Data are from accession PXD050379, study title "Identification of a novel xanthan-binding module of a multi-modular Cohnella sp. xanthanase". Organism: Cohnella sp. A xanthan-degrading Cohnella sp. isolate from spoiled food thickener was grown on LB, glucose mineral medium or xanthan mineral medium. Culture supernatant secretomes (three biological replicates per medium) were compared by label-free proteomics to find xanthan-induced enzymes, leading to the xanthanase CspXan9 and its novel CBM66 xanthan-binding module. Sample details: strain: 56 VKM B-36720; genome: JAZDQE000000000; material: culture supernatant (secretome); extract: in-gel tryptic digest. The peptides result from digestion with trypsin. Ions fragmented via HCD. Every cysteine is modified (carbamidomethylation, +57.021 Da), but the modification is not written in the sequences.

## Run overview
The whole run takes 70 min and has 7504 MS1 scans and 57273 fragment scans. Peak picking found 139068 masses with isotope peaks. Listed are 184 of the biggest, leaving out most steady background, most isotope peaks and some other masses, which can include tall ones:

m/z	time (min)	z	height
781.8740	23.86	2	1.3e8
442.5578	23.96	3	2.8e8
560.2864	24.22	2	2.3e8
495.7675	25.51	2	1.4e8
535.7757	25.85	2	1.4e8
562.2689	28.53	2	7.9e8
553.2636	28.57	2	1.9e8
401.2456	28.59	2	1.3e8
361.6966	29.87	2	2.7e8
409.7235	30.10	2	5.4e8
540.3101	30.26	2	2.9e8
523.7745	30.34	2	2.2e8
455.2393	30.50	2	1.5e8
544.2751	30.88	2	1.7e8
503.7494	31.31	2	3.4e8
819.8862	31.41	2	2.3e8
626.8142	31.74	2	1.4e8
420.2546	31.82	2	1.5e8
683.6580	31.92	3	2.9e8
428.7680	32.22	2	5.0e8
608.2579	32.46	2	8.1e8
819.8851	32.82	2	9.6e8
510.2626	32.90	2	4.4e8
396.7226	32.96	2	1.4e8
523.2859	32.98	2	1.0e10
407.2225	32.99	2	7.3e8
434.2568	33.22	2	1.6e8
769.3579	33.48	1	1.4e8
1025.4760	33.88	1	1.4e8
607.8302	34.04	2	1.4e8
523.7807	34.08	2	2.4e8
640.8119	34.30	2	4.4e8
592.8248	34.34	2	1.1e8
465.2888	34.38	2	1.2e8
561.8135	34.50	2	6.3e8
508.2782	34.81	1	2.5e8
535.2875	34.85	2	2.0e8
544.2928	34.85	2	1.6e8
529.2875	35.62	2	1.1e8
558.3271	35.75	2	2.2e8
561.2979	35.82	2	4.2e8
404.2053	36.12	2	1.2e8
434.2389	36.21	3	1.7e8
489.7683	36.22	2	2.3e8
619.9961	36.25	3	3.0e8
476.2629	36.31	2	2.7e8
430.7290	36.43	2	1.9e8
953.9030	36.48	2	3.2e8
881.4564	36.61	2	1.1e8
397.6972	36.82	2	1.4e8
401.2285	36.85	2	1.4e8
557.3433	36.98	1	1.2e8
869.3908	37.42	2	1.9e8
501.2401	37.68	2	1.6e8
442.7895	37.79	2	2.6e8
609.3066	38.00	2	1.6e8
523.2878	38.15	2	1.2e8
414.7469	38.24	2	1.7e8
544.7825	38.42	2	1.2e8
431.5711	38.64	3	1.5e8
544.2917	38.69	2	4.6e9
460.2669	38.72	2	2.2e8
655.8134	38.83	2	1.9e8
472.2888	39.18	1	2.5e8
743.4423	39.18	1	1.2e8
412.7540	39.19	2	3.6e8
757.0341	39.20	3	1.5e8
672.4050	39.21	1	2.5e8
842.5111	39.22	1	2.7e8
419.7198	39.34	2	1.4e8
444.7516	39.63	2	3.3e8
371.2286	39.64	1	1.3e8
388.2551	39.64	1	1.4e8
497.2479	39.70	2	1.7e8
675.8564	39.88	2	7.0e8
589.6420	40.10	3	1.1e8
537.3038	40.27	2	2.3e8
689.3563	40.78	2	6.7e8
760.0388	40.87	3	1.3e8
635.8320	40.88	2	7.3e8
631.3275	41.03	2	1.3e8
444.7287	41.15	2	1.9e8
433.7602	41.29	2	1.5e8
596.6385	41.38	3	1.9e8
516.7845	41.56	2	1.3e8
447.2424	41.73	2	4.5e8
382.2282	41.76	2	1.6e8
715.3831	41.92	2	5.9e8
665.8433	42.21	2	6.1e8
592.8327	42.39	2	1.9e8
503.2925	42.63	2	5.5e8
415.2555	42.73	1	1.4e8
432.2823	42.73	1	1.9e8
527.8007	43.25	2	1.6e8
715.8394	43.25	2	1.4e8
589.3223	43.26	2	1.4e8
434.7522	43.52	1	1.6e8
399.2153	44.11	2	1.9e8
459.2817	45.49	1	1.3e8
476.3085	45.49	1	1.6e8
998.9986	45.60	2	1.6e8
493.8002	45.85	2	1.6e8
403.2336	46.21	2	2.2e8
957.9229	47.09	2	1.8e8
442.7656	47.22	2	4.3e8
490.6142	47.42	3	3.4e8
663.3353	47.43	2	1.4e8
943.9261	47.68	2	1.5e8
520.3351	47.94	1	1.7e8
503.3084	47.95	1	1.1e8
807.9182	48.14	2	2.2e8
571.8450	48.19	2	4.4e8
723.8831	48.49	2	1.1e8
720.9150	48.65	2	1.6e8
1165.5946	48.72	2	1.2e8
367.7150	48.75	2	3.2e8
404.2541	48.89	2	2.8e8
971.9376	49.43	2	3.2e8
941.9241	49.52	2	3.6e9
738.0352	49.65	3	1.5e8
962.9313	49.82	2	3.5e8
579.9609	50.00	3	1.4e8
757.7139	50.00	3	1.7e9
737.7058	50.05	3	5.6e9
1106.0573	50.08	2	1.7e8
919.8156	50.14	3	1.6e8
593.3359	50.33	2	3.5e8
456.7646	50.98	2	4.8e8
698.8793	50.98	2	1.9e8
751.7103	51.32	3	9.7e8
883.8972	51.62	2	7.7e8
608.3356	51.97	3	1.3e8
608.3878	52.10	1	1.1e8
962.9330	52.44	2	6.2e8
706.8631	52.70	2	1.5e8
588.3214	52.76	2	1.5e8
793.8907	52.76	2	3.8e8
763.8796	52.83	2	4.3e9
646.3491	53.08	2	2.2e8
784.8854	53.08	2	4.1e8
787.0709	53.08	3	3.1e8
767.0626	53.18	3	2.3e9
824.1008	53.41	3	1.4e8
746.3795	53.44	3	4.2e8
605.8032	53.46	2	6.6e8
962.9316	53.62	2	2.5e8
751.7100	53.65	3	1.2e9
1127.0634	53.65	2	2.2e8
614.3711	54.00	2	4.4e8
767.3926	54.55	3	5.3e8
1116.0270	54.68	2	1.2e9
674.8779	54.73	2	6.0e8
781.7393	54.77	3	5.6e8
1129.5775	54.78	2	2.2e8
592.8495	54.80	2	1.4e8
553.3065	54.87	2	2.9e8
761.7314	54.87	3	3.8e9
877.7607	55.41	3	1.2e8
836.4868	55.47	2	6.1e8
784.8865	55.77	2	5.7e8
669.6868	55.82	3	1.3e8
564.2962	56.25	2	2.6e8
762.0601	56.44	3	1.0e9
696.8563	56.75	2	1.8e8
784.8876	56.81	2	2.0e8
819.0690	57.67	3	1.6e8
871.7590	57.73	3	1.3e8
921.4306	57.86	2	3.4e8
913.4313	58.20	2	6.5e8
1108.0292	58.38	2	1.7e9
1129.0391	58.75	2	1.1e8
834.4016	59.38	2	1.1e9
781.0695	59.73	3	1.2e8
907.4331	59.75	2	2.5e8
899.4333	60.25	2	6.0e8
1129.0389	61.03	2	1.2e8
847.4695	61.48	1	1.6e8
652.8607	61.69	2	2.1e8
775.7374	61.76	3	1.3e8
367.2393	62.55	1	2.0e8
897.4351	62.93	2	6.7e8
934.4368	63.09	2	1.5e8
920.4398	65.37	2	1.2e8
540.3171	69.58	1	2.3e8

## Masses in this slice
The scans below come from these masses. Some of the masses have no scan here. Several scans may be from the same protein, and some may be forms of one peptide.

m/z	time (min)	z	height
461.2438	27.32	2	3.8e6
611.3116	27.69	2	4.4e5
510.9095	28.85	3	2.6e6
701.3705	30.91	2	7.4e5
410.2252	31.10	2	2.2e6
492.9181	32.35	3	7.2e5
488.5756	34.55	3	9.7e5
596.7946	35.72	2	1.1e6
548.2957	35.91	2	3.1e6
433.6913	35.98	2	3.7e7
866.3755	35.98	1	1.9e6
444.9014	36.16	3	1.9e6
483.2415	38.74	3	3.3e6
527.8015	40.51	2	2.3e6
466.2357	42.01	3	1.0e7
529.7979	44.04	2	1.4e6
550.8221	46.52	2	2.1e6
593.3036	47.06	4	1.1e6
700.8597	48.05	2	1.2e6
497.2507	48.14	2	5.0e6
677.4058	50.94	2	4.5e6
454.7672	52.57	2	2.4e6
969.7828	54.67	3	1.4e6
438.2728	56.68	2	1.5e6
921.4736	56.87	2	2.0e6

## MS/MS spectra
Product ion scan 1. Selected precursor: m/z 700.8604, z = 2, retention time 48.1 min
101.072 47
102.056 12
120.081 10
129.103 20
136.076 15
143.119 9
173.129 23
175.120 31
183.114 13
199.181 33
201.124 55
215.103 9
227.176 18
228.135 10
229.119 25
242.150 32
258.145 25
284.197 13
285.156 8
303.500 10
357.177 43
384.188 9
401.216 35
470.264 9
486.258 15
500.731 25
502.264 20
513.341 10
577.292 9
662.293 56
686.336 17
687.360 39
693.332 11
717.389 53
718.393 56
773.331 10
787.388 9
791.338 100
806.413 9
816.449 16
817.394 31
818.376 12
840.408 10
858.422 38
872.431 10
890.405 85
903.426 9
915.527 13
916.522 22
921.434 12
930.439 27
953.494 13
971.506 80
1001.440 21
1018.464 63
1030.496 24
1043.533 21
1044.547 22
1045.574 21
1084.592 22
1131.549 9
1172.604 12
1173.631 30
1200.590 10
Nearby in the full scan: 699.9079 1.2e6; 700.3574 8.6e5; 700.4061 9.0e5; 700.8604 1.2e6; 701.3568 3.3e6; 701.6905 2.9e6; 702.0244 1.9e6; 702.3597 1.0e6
Putative peptide: DIQLNEPQWTR as its M+1 isotope
Match confidence: 98%
Marked peaks:
201.124,a2
101.072,Q immonium
357.177,b3
687.360,y5
175.120,y1
930.439,y7
229.119,b2
1043.533,y8
921.434,b8-NH3
102.056,E immonium
577.292,y9-H2O++
470.264,b4

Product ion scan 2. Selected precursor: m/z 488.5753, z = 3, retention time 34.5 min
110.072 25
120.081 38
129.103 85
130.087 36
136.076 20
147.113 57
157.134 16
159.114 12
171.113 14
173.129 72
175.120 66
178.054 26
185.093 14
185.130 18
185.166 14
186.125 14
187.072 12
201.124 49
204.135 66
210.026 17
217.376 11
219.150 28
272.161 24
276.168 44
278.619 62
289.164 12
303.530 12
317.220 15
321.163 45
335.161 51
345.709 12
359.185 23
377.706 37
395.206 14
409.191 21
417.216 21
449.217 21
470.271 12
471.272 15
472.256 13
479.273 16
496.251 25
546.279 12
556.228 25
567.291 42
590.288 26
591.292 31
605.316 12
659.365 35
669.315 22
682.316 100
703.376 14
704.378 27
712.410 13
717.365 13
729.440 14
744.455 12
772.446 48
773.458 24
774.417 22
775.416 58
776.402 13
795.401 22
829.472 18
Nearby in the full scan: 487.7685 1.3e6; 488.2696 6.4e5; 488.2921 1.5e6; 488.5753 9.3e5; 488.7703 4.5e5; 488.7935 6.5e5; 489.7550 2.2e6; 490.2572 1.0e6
Putative peptide: DRHM[Oxidation]LIDATYGR
Match confidence: 99%
Marked peaks:
682.316,y6
175.120,y1
278.619,b4++
335.161,b5++
567.291,y5
556.228,b4
496.251,y4
110.072,H immonium
795.401,y7
669.315,b5
449.217,b7++
409.191,b3
136.076,Y immonium
395.206,y3
605.316,b5-CH4SO

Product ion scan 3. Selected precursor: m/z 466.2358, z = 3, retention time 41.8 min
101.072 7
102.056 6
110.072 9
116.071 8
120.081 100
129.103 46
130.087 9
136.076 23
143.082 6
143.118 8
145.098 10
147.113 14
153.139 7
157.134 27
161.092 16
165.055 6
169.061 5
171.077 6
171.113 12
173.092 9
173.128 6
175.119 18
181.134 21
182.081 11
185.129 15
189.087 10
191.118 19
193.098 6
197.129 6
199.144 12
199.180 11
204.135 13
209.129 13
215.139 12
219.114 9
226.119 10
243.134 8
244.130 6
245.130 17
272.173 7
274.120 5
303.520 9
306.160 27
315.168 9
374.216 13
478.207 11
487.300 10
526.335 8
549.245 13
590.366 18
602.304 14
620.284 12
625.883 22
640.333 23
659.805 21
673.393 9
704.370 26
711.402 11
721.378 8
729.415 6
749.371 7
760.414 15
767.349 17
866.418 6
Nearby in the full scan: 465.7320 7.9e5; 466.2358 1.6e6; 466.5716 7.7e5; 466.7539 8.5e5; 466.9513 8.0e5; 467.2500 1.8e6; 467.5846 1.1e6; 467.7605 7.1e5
Putative peptide: TSVDKVFAAGDMR
Match confidence: 99%
Marked peaks:
120.081,F immonium
306.160,y2
175.119,y1
767.349,y7
161.092,a2
549.245,y5
620.284,y6
478.207,y4
189.087,b2
866.418,y8
171.077,b2-H2O

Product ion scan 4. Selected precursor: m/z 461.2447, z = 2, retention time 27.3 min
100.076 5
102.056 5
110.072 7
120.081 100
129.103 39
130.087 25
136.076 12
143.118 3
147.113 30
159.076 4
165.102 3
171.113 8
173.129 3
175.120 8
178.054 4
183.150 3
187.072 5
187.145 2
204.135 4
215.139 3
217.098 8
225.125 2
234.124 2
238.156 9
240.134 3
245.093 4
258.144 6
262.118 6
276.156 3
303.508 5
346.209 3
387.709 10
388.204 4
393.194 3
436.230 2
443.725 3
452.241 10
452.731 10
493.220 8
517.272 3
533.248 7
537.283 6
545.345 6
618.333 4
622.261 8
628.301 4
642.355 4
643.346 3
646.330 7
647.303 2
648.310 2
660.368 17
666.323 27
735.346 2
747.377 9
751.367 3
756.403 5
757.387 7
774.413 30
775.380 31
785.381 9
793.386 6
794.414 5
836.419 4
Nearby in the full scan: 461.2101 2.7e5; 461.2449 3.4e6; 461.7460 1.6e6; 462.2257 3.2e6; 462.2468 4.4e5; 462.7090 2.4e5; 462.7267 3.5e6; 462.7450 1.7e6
Putative peptide: FNDAKAQK
Match confidence: 95%
Marked peaks:
120.081,F immonium
129.103,y1-H2O
775.380,b7
774.413,y7
147.113,y1
130.087,y1-NH3
660.368,y6
452.731,parent-NH3++
452.241,parent-H2O++
387.709,y7++
747.377,a7
757.387,y7-NH3
545.345,y5
262.118,b2
258.144,y2-NH3
756.403,y7-H2O
187.072,int DA
159.076,int DA-CO
245.093,b2-NH3
642.355,y6-H2O
346.209,y3
643.346,y6-NH3
234.124,a2

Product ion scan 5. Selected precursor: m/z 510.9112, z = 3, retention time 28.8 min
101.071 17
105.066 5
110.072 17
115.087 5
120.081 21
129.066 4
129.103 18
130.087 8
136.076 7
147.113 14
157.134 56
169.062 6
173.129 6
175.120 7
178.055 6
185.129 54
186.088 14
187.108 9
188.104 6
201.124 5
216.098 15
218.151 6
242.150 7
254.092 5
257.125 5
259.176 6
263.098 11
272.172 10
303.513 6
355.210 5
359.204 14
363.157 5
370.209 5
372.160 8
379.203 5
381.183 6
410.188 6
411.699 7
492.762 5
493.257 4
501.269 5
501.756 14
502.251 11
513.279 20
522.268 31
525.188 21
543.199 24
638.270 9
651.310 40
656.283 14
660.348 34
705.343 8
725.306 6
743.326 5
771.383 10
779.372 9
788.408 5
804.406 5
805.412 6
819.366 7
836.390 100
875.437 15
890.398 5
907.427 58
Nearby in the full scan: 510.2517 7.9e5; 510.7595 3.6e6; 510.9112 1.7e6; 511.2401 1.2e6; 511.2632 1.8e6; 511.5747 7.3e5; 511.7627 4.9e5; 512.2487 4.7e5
Putative peptide: HGCSSITQFGTHAK
Match confidence: 90%
Marked peaks:
660.348,y6
120.081,F immonium
513.279,y5
129.103,y1-H2O
101.071,Q immonium
110.072,H immonium
147.113,y1
771.383,y7-NH3
130.087,y1-NH3
372.160,b7++
725.306,b7-H2O
218.151,y2
201.124,y2-NH3
788.408,y7
363.157,b7-H2O++
355.210,y3
493.257,y9-NH3++

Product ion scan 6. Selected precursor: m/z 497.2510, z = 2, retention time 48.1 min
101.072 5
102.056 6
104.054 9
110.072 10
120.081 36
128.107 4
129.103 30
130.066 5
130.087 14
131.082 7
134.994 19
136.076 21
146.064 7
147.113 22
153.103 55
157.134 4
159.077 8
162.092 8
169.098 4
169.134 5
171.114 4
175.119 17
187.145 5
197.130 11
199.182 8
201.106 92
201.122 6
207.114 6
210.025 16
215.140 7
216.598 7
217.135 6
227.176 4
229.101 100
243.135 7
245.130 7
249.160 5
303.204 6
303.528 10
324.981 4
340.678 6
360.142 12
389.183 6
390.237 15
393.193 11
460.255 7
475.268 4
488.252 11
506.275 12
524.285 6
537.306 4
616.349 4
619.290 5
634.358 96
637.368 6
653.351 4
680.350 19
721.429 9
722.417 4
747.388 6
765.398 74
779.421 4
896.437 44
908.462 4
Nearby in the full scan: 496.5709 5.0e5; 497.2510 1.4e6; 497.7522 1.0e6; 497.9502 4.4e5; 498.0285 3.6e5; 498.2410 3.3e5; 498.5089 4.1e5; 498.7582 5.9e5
Putative peptide: PMMPFSGVK
Match confidence: 99%
Marked peaks:
229.101,b2
634.358,y6
201.106,a2
765.398,y7
896.437,y8
120.081,F immonium
129.103,y1-H2O
147.113,y1
390.237,y4
130.087,y1-NH3
360.142,b3
488.252,int PFSGV
104.054,M immonium
245.130,int PF
389.183,int PFSG
303.204,y3
217.135,int PF-CO
747.388,y7-H2O
537.306,y5
616.349,y6-H2O

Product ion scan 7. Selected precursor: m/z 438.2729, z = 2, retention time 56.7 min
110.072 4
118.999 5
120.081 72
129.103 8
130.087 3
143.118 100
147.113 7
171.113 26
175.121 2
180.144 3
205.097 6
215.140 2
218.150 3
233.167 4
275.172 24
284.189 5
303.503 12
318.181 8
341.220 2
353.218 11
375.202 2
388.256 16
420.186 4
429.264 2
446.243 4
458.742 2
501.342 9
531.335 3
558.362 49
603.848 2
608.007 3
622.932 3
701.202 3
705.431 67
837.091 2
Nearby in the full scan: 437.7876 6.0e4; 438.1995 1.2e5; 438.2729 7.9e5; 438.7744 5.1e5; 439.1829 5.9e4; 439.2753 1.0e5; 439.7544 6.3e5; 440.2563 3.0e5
Putative peptide: GLFGLIGAK
Match confidence: 99%
Marked peaks:
143.118,a2
120.081,F immonium
705.431,y7
558.362,y6
171.113,b2
275.172,y3
388.256,y4
353.218,y7++
501.342,y5
129.103,y1-H2O
318.181,b3
147.113,y1
205.097,int FG
130.087,y1-NH3
218.150,y2
375.202,b4
429.264,parent-H2O++
341.220,int GLIG

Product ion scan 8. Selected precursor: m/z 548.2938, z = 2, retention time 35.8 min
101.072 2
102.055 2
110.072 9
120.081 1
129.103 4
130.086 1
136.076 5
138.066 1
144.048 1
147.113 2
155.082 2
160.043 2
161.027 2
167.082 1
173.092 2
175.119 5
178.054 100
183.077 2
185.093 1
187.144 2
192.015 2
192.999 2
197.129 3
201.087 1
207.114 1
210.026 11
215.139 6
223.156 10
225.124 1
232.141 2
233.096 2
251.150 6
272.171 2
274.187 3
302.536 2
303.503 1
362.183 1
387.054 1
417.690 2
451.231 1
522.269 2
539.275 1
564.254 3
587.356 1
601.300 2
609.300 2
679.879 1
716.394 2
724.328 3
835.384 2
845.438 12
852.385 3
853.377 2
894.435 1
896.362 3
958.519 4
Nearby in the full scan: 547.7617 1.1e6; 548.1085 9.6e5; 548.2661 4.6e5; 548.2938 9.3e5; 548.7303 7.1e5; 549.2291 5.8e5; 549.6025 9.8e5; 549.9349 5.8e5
Putative peptide: HIEEALEVR
Match confidence: 99%
Marked peaks:
845.438,y7
223.156,a2
110.072,H immonium
251.150,b2
175.119,y1
958.519,y8
274.187,y2
716.394,y6
102.055,E immonium
362.183,b3-H2O
587.356,y5

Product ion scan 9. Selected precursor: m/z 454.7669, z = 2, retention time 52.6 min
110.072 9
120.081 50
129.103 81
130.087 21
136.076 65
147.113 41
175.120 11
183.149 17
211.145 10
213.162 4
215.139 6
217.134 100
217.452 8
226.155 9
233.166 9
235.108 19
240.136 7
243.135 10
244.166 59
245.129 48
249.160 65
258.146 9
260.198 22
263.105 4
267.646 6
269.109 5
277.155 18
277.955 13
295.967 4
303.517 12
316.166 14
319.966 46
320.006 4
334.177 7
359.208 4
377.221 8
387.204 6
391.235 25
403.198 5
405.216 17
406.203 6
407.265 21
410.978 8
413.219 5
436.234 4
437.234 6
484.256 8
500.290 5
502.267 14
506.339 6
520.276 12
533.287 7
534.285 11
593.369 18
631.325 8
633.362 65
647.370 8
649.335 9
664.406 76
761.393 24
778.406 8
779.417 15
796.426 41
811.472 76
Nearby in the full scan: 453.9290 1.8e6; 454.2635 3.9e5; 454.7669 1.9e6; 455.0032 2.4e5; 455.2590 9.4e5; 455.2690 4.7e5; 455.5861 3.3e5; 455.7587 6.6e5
Putative peptide: PFASVFLK
Match confidence: 99%
Marked peaks:
217.134,a2
129.103,y1-H2O
664.406,y6
811.472,y7
120.081,F immonium
245.129,b2
147.113,y1
260.198,y2
130.087,y1-NH3
407.265,y3
593.369,y5
405.216,int FASV
316.166,b3
502.267,b5
258.146,int ASV
649.335,b6
631.325,b6-H2O
484.256,b5-H2O
334.177,int SVF
240.136,int ASV-H2O
506.339,y4
403.198,b4

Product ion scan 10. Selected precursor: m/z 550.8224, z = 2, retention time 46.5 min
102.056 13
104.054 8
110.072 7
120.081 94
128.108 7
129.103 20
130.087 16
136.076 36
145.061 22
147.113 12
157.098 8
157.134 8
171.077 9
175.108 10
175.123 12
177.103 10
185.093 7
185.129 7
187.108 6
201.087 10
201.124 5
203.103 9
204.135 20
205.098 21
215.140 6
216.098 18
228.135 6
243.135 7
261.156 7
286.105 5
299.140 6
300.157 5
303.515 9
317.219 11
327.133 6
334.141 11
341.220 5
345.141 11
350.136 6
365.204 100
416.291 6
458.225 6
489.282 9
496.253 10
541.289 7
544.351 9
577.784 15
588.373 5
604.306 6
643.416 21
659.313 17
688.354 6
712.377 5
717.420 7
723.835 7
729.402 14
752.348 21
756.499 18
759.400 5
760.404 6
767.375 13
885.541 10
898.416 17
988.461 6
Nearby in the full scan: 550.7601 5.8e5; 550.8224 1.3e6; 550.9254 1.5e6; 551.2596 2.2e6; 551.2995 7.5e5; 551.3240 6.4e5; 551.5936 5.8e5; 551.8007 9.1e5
Putative peptide: SGAELVQVIGK
Match confidence: 99%
Marked peaks:
145.061,b2
643.416,y6
204.135,y2
129.103,y1-H2O
216.098,b3
756.499,y7
130.087,y1-NH3
102.056,E immonium
147.113,y1
345.141,b4
317.219,y3
885.541,y8
544.351,y5
327.133,b4-H2O
416.291,y4
458.225,b5
187.108,y2-NH3
341.220,int LVQ

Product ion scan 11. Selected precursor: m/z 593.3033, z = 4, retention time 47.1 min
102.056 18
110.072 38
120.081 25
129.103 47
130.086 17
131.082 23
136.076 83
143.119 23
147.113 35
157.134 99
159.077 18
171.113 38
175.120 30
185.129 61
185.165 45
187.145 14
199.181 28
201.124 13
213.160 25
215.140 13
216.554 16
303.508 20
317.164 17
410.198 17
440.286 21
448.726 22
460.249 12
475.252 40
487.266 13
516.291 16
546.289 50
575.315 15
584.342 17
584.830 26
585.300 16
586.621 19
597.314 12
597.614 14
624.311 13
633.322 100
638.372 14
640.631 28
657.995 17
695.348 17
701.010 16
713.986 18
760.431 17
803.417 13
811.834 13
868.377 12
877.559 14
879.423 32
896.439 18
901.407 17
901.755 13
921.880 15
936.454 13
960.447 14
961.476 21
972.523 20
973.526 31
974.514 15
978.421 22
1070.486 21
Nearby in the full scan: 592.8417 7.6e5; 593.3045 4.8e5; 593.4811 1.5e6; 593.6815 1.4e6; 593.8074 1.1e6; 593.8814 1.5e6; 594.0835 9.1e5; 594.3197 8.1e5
Putative peptide: LGVETIAVDRYEGAPAMHVADR
Match confidence: 90%
Marked peaks:
136.076,Y immonium
171.113,b2
110.072,H immonium
879.423,y16++
175.120,y1
143.119,a2
448.726,y8++
586.621,y16+++
896.439,y8
102.056,E immonium
657.995,y18+++
701.010,y19+++
624.311,y17+++
597.314,y5
460.249,y4

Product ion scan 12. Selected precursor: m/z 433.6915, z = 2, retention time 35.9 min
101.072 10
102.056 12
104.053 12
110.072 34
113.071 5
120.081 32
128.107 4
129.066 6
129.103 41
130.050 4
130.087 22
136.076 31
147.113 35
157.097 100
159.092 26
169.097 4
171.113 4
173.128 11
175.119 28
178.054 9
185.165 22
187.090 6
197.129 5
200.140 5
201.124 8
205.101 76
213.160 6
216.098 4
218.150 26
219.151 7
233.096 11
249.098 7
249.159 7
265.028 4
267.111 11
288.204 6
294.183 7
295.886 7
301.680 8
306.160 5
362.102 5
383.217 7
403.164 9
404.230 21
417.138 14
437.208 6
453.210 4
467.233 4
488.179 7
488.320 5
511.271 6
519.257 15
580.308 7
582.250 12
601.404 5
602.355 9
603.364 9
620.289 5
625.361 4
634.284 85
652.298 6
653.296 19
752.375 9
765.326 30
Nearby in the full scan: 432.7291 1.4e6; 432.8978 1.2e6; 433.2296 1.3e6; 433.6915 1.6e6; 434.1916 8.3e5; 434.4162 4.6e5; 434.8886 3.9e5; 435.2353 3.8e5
Putative peptide: TMDDWAK
Match confidence: 99%
Marked peaks:
634.284,y5
205.101,a2
129.103,y1-H2O
147.113,y1
765.326,y6
159.092,W immonium
218.150,y2
130.087,y1-NH3
404.230,y3
519.257,y4
104.053,M immonium
233.096,b2
201.124,y2-NH3
219.151,y2 isotope
488.179,int DDWA
362.102,int MDD
200.140,y2-H2O

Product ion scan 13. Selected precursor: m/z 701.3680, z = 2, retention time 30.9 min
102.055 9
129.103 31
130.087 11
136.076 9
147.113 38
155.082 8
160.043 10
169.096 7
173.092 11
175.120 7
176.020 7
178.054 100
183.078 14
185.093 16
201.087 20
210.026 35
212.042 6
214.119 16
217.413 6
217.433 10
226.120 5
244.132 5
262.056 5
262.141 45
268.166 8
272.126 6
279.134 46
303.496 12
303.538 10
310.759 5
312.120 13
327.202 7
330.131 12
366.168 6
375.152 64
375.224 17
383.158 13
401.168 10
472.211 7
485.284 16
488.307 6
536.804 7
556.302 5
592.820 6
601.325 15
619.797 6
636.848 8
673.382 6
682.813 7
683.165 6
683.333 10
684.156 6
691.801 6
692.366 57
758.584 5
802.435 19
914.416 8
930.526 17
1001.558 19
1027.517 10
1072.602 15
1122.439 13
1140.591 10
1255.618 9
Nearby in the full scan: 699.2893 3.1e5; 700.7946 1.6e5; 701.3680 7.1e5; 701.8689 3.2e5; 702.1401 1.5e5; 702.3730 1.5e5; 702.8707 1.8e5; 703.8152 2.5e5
Putative peptide: EAEAAKENALIDK
Match confidence: 99%
Marked peaks:
692.366,parent-H2O++
262.141,y2
147.113,y1
129.103,y1-H2O
201.087,b2
1001.558,y9
802.435,y7
375.224,y3
930.526,y8
601.325,y11++
1072.602,y10
183.078,b2-H2O
383.158,b4-H2O
312.120,b3-H2O
330.131,b3
173.092,a2
130.087,y1-NH3
401.168,b4
1140.591,b11
1027.517,b10
1255.618,b12
102.055,a1
914.416,b9
636.848,y12++
536.804,y10++
472.211,b5
673.382,y6
272.126,int AEA
592.820,y11-NH3++
619.797,b12-NH3++
488.307,y4
244.132,y2-H2O

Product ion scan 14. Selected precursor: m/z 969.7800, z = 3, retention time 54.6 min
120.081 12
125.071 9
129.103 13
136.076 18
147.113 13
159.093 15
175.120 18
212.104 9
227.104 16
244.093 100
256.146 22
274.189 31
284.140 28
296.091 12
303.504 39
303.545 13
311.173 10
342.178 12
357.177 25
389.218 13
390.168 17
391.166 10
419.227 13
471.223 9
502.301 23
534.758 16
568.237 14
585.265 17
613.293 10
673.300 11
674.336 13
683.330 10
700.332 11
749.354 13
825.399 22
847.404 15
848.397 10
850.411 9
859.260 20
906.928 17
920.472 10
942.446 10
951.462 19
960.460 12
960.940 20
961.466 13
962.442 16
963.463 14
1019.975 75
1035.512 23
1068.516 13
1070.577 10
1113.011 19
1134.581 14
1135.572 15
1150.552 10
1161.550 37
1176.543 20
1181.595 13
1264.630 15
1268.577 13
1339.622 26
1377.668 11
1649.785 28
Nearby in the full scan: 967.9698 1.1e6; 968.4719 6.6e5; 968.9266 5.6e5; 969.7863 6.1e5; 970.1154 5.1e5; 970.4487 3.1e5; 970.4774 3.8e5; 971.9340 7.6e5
Putative peptide: DQINNPWPEYPNVYTLDYAHEEAK as its M+1 isotope
Match confidence: 95%
Marked peaks:
244.093,b2
1019.975,y17++
1161.550,y19++
284.140,int PW
1649.785,y14
1339.622,y11
357.177,b3
256.146,int PW-CO
825.399,y14++
1176.543,y10
1113.011,y18++
136.076,Y immonium
585.265,b5
390.168,int PEY
906.928,y15++
227.104,int PE
962.442,y16-H2O++
159.093,W immonium
847.404,y7
568.237,b5-NH3
147.113,y1
129.103,y1-H2O
342.178,int INN
673.300,int PWPEY
700.332,int PEYPNV
613.293,y5
311.173,int PNV
471.223,b4
212.104,int NP

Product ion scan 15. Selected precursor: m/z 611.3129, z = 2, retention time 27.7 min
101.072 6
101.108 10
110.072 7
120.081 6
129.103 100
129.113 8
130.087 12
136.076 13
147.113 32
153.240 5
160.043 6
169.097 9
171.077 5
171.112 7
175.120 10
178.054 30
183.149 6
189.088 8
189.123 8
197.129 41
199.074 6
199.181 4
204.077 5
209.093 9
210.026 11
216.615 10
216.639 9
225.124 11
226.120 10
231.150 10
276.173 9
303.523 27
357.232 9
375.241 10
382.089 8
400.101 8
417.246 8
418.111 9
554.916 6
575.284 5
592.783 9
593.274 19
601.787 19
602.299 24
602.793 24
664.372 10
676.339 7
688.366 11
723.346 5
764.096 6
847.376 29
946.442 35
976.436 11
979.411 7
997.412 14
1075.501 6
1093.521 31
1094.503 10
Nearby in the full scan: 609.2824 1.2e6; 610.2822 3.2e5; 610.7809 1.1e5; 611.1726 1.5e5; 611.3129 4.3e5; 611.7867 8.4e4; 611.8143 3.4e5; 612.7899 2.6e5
Putative peptide: KFVGDEQ[Deamidated]GNVK
Match confidence: 95%
Marked peaks:
129.103,y1-H2O
946.442,y9
147.113,y1
1093.521,y10
847.376,y8
602.793,parent-NH3++
602.299,parent-H2O++
130.087,y1-NH3
976.436,b9
375.241,b3
101.108,a1
276.173,b2
357.232,b3-H2O
417.246,y4
676.339,b6
120.081,F immonium
1075.501,b10

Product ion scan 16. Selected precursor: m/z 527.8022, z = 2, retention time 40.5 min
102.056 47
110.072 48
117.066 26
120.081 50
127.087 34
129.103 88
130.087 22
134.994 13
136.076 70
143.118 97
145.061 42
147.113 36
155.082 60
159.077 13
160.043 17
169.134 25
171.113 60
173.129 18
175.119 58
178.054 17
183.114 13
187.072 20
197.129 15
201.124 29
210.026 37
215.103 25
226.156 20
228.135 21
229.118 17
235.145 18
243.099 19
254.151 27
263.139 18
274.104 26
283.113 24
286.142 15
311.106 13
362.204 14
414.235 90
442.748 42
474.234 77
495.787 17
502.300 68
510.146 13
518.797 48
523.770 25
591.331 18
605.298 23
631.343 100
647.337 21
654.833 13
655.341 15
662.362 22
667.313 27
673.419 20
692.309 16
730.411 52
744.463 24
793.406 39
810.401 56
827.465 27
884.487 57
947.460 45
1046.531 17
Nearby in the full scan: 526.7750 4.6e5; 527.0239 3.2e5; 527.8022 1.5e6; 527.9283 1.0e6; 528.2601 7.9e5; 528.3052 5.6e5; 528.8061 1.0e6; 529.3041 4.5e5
Putative peptide: GLGPVEGANLK
Match confidence: 99%
Marked peaks:
631.343,y6
143.118,a2
414.235,y8++
129.103,y1-H2O
502.300,y5
171.113,b2
884.487,y9
730.411,y7
518.797,parent-H2O++
102.056,E immonium
442.748,y9++
147.113,y1
254.151,int GPV
827.465,y8
130.087,y1-NH3
228.135,b3
286.142,int VEG
Probably mixed in: SGEVYVHYEETIR/3 at m/z 527.93, with b2 145.061, y1 175.119, b3 274.104, y5 647.337, y6 810.401, y7 947.460, y8 1046.531

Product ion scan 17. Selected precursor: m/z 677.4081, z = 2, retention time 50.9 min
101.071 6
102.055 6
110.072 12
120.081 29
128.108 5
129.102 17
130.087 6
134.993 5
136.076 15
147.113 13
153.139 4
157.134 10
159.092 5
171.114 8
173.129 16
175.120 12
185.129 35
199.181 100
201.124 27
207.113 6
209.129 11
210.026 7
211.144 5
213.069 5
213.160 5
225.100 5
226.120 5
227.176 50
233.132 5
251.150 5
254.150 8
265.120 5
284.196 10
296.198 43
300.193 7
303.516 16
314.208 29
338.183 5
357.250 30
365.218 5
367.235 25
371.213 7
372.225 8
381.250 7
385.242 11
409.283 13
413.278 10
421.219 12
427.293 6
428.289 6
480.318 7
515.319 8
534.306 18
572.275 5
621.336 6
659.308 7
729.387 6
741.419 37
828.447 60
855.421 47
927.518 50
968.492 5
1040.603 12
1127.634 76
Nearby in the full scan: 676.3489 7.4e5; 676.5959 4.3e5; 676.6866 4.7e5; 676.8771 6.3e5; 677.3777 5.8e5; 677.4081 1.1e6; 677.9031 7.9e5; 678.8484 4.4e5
Putative peptide: IISIVSPESAPIK
Match confidence: 99%
Marked peaks:
199.181,a2
1127.634,y11
828.447,y8
927.518,y9
227.176,b2
296.198,b3-H2O
741.419,y7
357.250,y3
314.208,b3
201.124,int IS
129.102,y1-H2O
173.129,int IS-CO
147.113,y1
409.283,b4-H2O
1040.603,y10
413.278,int ISIV
515.319,y5
300.193,int SIV
371.213,y7++
428.289,y4
427.293,b4
130.087,y1-NH3
102.055,E immonium
211.144,int PI
213.160,int IV

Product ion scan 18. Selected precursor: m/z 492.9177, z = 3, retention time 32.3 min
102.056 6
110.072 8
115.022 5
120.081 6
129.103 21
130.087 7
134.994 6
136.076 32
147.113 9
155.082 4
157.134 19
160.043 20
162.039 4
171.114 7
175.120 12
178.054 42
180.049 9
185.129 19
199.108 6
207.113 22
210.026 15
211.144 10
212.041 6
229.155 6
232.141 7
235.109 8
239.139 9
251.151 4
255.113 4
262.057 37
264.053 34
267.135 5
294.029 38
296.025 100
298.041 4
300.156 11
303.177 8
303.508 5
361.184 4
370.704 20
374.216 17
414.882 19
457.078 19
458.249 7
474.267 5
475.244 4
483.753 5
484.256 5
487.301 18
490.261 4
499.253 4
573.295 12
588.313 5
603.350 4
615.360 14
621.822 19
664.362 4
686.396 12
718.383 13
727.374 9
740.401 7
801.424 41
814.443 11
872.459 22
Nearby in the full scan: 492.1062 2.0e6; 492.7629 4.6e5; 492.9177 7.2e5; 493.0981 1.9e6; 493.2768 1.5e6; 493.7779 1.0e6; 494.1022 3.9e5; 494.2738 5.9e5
Putative peptide: YAPTDTPEKIEGR
Match confidence: 85%
Marked peaks:
136.076,Y immonium
207.113,a2
414.882,y11+++
621.822,y11++
573.295,y10++
175.120,y1
235.109,b2
232.141,y2
102.056,E immonium
474.267,y4
361.184,y3

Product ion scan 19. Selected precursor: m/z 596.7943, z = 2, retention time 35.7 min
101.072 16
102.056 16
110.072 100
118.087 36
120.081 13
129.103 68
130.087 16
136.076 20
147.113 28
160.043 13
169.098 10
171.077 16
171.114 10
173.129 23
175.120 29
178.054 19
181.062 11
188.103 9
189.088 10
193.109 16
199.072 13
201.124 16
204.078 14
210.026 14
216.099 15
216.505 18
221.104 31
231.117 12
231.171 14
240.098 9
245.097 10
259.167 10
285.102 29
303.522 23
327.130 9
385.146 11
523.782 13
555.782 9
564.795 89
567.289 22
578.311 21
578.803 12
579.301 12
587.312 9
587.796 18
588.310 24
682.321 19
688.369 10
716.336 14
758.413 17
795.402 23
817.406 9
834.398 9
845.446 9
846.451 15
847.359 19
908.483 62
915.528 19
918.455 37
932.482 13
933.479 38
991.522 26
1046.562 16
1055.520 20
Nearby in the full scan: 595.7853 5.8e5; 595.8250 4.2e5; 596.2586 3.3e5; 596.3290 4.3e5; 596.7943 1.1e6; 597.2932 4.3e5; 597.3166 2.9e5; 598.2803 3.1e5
Compared with scan 2, the neutral mass is about 271.13 Da lighter. The peaks in common include scan 2's y1, y5, y6 and y7. Moved by the same mass: that scan's b4 to 285.102 (b2 here).
Putative peptide: HM[Oxidation]LIDATYGR
Match confidence: 99%
Marked peaks:
110.072,H immonium
564.795,parent-CH4SO++
908.483,y8
221.104,b2-CH4SO
285.102,b2
175.120,y1
991.522,y9-CH4SO
795.402,y7
567.289,y5
136.076,Y immonium
1055.520,y9
682.321,y6

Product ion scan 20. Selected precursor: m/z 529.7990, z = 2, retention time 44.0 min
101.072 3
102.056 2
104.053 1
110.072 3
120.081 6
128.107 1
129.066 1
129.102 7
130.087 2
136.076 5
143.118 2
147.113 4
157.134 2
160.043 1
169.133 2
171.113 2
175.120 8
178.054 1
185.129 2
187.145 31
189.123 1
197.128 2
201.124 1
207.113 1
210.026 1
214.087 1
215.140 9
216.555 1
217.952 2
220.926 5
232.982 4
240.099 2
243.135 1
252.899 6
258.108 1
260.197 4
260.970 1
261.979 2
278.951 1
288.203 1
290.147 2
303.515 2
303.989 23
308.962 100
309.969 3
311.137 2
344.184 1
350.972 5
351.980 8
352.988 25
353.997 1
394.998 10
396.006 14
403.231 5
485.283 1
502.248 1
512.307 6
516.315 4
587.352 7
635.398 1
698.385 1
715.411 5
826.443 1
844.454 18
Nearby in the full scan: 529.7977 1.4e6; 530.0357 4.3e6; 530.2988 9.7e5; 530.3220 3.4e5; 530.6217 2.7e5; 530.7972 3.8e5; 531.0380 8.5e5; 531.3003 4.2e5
Putative peptide: TIEQAIIDR
Match confidence: 99%
Marked peaks:
187.145,a2
844.454,y7
215.140,b2
175.120,y1
587.352,y5
715.411,y6
403.231,y3
516.315,y4
101.072,Q immonium
290.147,y2
197.128,b2-H2O
102.056,E immonium
826.443,y7-H2O
698.385,y6-NH3
344.184,b3

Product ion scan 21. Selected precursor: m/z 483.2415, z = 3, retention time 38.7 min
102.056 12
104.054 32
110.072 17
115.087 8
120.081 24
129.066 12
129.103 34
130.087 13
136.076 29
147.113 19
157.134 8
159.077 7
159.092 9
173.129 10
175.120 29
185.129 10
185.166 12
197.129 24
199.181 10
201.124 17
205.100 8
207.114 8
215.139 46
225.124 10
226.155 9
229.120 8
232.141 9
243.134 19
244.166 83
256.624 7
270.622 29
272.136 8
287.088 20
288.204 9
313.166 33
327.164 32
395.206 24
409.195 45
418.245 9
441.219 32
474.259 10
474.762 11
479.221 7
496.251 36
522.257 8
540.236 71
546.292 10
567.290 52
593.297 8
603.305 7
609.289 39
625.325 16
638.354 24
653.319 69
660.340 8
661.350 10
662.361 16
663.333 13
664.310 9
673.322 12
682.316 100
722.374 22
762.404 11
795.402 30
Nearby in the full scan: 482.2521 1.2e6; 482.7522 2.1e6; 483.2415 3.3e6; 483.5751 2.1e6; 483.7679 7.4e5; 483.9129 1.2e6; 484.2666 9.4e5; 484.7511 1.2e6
Relative to scan 2, the neutral mass is about 16.00 Da lighter. Recurring here: scan 2's b3, y1, y3, y4, y5, y6 and y7. Moved by the same mass, divided by the ion's charge: scan 2's b4 to 540.236, b4++ to 270.622, b5 to 653.319, b5++ to 327.164, b7++ to 441.219.
Putative peptide: DRHMLIDATYGR
Match confidence: 99%
Marked peaks:
682.316,y6
540.236,b4
653.319,b5
567.290,y5
409.195,b3
496.251,y4
104.054,M immonium
327.164,b5++
441.219,b7++
795.402,y7
175.120,y1
270.622,b4++
136.076,Y immonium
395.206,y3
201.124,int ID-CO
110.072,H immonium
625.325,a5
664.310,y6-H2O
232.141,y2
272.136,b2
205.100,b3++
229.120,int ID

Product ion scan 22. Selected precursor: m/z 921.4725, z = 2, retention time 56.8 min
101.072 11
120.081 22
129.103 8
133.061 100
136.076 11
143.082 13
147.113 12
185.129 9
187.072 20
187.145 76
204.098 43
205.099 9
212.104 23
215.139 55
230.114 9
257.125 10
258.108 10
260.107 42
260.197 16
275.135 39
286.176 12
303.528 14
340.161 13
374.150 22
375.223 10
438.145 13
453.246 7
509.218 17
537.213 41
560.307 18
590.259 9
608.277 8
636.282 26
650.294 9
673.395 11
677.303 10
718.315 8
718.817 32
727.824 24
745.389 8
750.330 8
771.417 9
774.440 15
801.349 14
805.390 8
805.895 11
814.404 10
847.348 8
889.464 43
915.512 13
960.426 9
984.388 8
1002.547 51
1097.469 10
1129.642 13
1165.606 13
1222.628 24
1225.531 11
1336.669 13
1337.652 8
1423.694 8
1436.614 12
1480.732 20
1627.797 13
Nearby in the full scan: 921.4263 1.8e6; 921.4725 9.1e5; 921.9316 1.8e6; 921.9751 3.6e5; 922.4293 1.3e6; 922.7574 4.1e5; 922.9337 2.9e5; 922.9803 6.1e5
Putative peptide: TIFGSNGYIDTLNADLK
Match confidence: 99%
Marked peaks:
187.145,a2
215.139,b2
1002.547,y9
889.464,y8
1222.628,y11
120.081,F immonium
1480.732,y14
560.307,y5
260.197,y2
774.440,y7
1165.606,y10
1627.797,y15
1336.669,y12
147.113,y1
673.395,y6
136.076,Y immonium
805.895,y15-NH3++
814.404,y15++
375.223,y3
1423.694,y13
805.390,y15-H2O++
129.103,y1-H2O

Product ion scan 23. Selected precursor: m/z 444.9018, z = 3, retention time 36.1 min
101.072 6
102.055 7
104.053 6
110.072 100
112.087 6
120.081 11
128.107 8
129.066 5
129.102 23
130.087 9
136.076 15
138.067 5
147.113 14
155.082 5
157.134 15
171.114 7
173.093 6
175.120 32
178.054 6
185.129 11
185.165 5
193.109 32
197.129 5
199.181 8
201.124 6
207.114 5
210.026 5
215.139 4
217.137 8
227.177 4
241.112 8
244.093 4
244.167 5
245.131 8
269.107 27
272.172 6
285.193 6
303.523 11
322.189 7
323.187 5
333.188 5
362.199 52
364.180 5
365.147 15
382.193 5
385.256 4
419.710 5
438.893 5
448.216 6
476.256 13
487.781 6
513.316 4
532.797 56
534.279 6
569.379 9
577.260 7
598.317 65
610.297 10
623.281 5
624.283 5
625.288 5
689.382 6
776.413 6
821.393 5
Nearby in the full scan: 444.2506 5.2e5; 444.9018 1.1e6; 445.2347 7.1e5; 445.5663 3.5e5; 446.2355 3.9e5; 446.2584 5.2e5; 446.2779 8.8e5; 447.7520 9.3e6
Putative peptide: HMLIDATYGRR
Match confidence: 99%
Marked peaks:
110.072,H immonium
598.317,y10++
532.797,y9++
362.199,y6++
175.120,y1
269.107,b2
136.076,Y immonium
476.256,y8++
610.297,b5
217.137,int ML-CO
245.131,int ML
241.112,a2
199.181,int LI-CO
104.053,M immonium
112.087,R-NH3 immonium
534.279,y4-NH3
173.093,int AT
364.180,b3-H2O
821.393,y7-NH3
155.082,int AT-H2O
438.893,parent-H2O+++
382.193,b3
419.710,y7++
227.177,int LI

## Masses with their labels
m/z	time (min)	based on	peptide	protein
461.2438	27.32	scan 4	FNDAKAQK	Arabinogalactan oligomer/maltooligosaccharide transport system substrate-binding protein (A0A3D9KPF1)
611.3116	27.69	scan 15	KFVGDEQ[Deamidated]GNVK	a variant or close relative of Glutamate synthase subunit beta (A0ABT6THD1)
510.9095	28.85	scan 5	HGCSSITQFGTHAK	a variant or close relative of Glutamate synthase subunit beta (A0ABT6THD1)
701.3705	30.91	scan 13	EAEAAKENALIDK	tig
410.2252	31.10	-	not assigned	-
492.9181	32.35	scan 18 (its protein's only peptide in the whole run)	YAPTDTPEKIEGR	Glutathione peroxidase (A0ABT6TEZ4) (rests on one peptide)
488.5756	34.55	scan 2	DRHM[Oxidation]LIDATYGR	Putative regulatory protein DFP98_103152 (A0A3D9KIT9)
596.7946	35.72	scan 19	HM[Oxidation]LIDATYGR	Putative regulatory protein DFP98_103152 (A0A3D9KIT9)
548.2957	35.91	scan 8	HIEEALEVR	yhbY
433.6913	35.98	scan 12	TMDDWAK	Arabinogalactan oligomer/maltooligosaccharide transport system substrate-binding protein (A0A3D9KPF1)
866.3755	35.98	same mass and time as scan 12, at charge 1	TMDDWAK	Arabinogalactan oligomer/maltooligosaccharide transport system substrate-binding protein (A0A3D9KPF1)
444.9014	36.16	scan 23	HMLIDATYGRR	Putative regulatory protein DFP98_103152 (A0A3D9KIT9)
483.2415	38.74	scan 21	DRHMLIDATYGR	Putative regulatory protein DFP98_103152 (A0A3D9KIT9)
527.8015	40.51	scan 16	GLGPVEGANLK	Glutamate synthase subunit beta (A0ABT6THD1)
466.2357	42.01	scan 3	TSVDKVFAAGDMR	Glutamate synthase subunit beta (A0ABT6THD1)
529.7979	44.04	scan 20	TIEQAIIDR	Glutamate synthase subunit beta (A0ABT6THD1)
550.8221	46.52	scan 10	SGAELVQVIGK	yhbY
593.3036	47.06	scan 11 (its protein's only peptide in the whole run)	LGVETIAVDRYEGAPAMHVADR	purT (rests on one peptide)
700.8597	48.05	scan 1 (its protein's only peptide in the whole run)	DIQLNEPQWTR as its M+1 isotope	Acylpyruvate hydrolase (A0A3D9KUA5) (rests on one peptide)
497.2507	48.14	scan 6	PMMPFSGVK	Arabinogalactan oligomer/maltooligosaccharide transport system substrate-binding protein (A0A3D9KPF1)
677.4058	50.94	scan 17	IISIVSPESAPIK	Putative regulatory protein DFP98_103152 (A0A3D9KIT9)
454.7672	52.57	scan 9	PFASVFLK	Arabinogalactan oligomer/maltooligosaccharide transport system substrate-binding protein (A0A3D9KPF1)
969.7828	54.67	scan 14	DQINNPWPEYPNVYTLDYAHEEAK as its M+1 isotope	Glutamate synthase subunit beta (A0ABT6THD1)
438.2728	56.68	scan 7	GLFGLIGAK	jag
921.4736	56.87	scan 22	TIFGSNGYIDTLNADLK	tig

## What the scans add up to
- Scans 2, 17, 19, 21 and 23: 4 peptides of Putative regulatory protein DFP98_103152 (DFP98_103152, A0A3D9KIT9, Cohnella phaseoli). These scans cover residues 60-72 and 80-92 of its 127 residues.
- Scans 3, 5, 14, 15, 16 and 20: 6 peptides of Glutamate synthase subunit beta (KB449_12025, A0ABT6THD1, Cohnella hashimotonis) or of its close relatives.
- Scans 4, 6, 9 and 12: 4 peptides of Arabinogalactan oligomer/maltooligosaccharide transport system substrate-binding protein (DFP98_102307, A0A3D9KPF1, Cohnella phaseoli). These scans cover residues 205-212, 323-331, 384-391 and 429-435 of its 445 residues.
- Scans 8 and 10: 2 peptides of Ribosome assembly RNA-binding protein YhbY (yhbY, A0ABT6TIP7, Cohnella hashimotonis). These scans cover residues 35-43 and 69-79 of its 96 residues.
- Scans 13 and 22: 2 peptides of Trigger factor (tig, A0ABT6TFU6, Cohnella hashimotonis). These scans cover residues 282-294 and 398-414 of its 429 residues.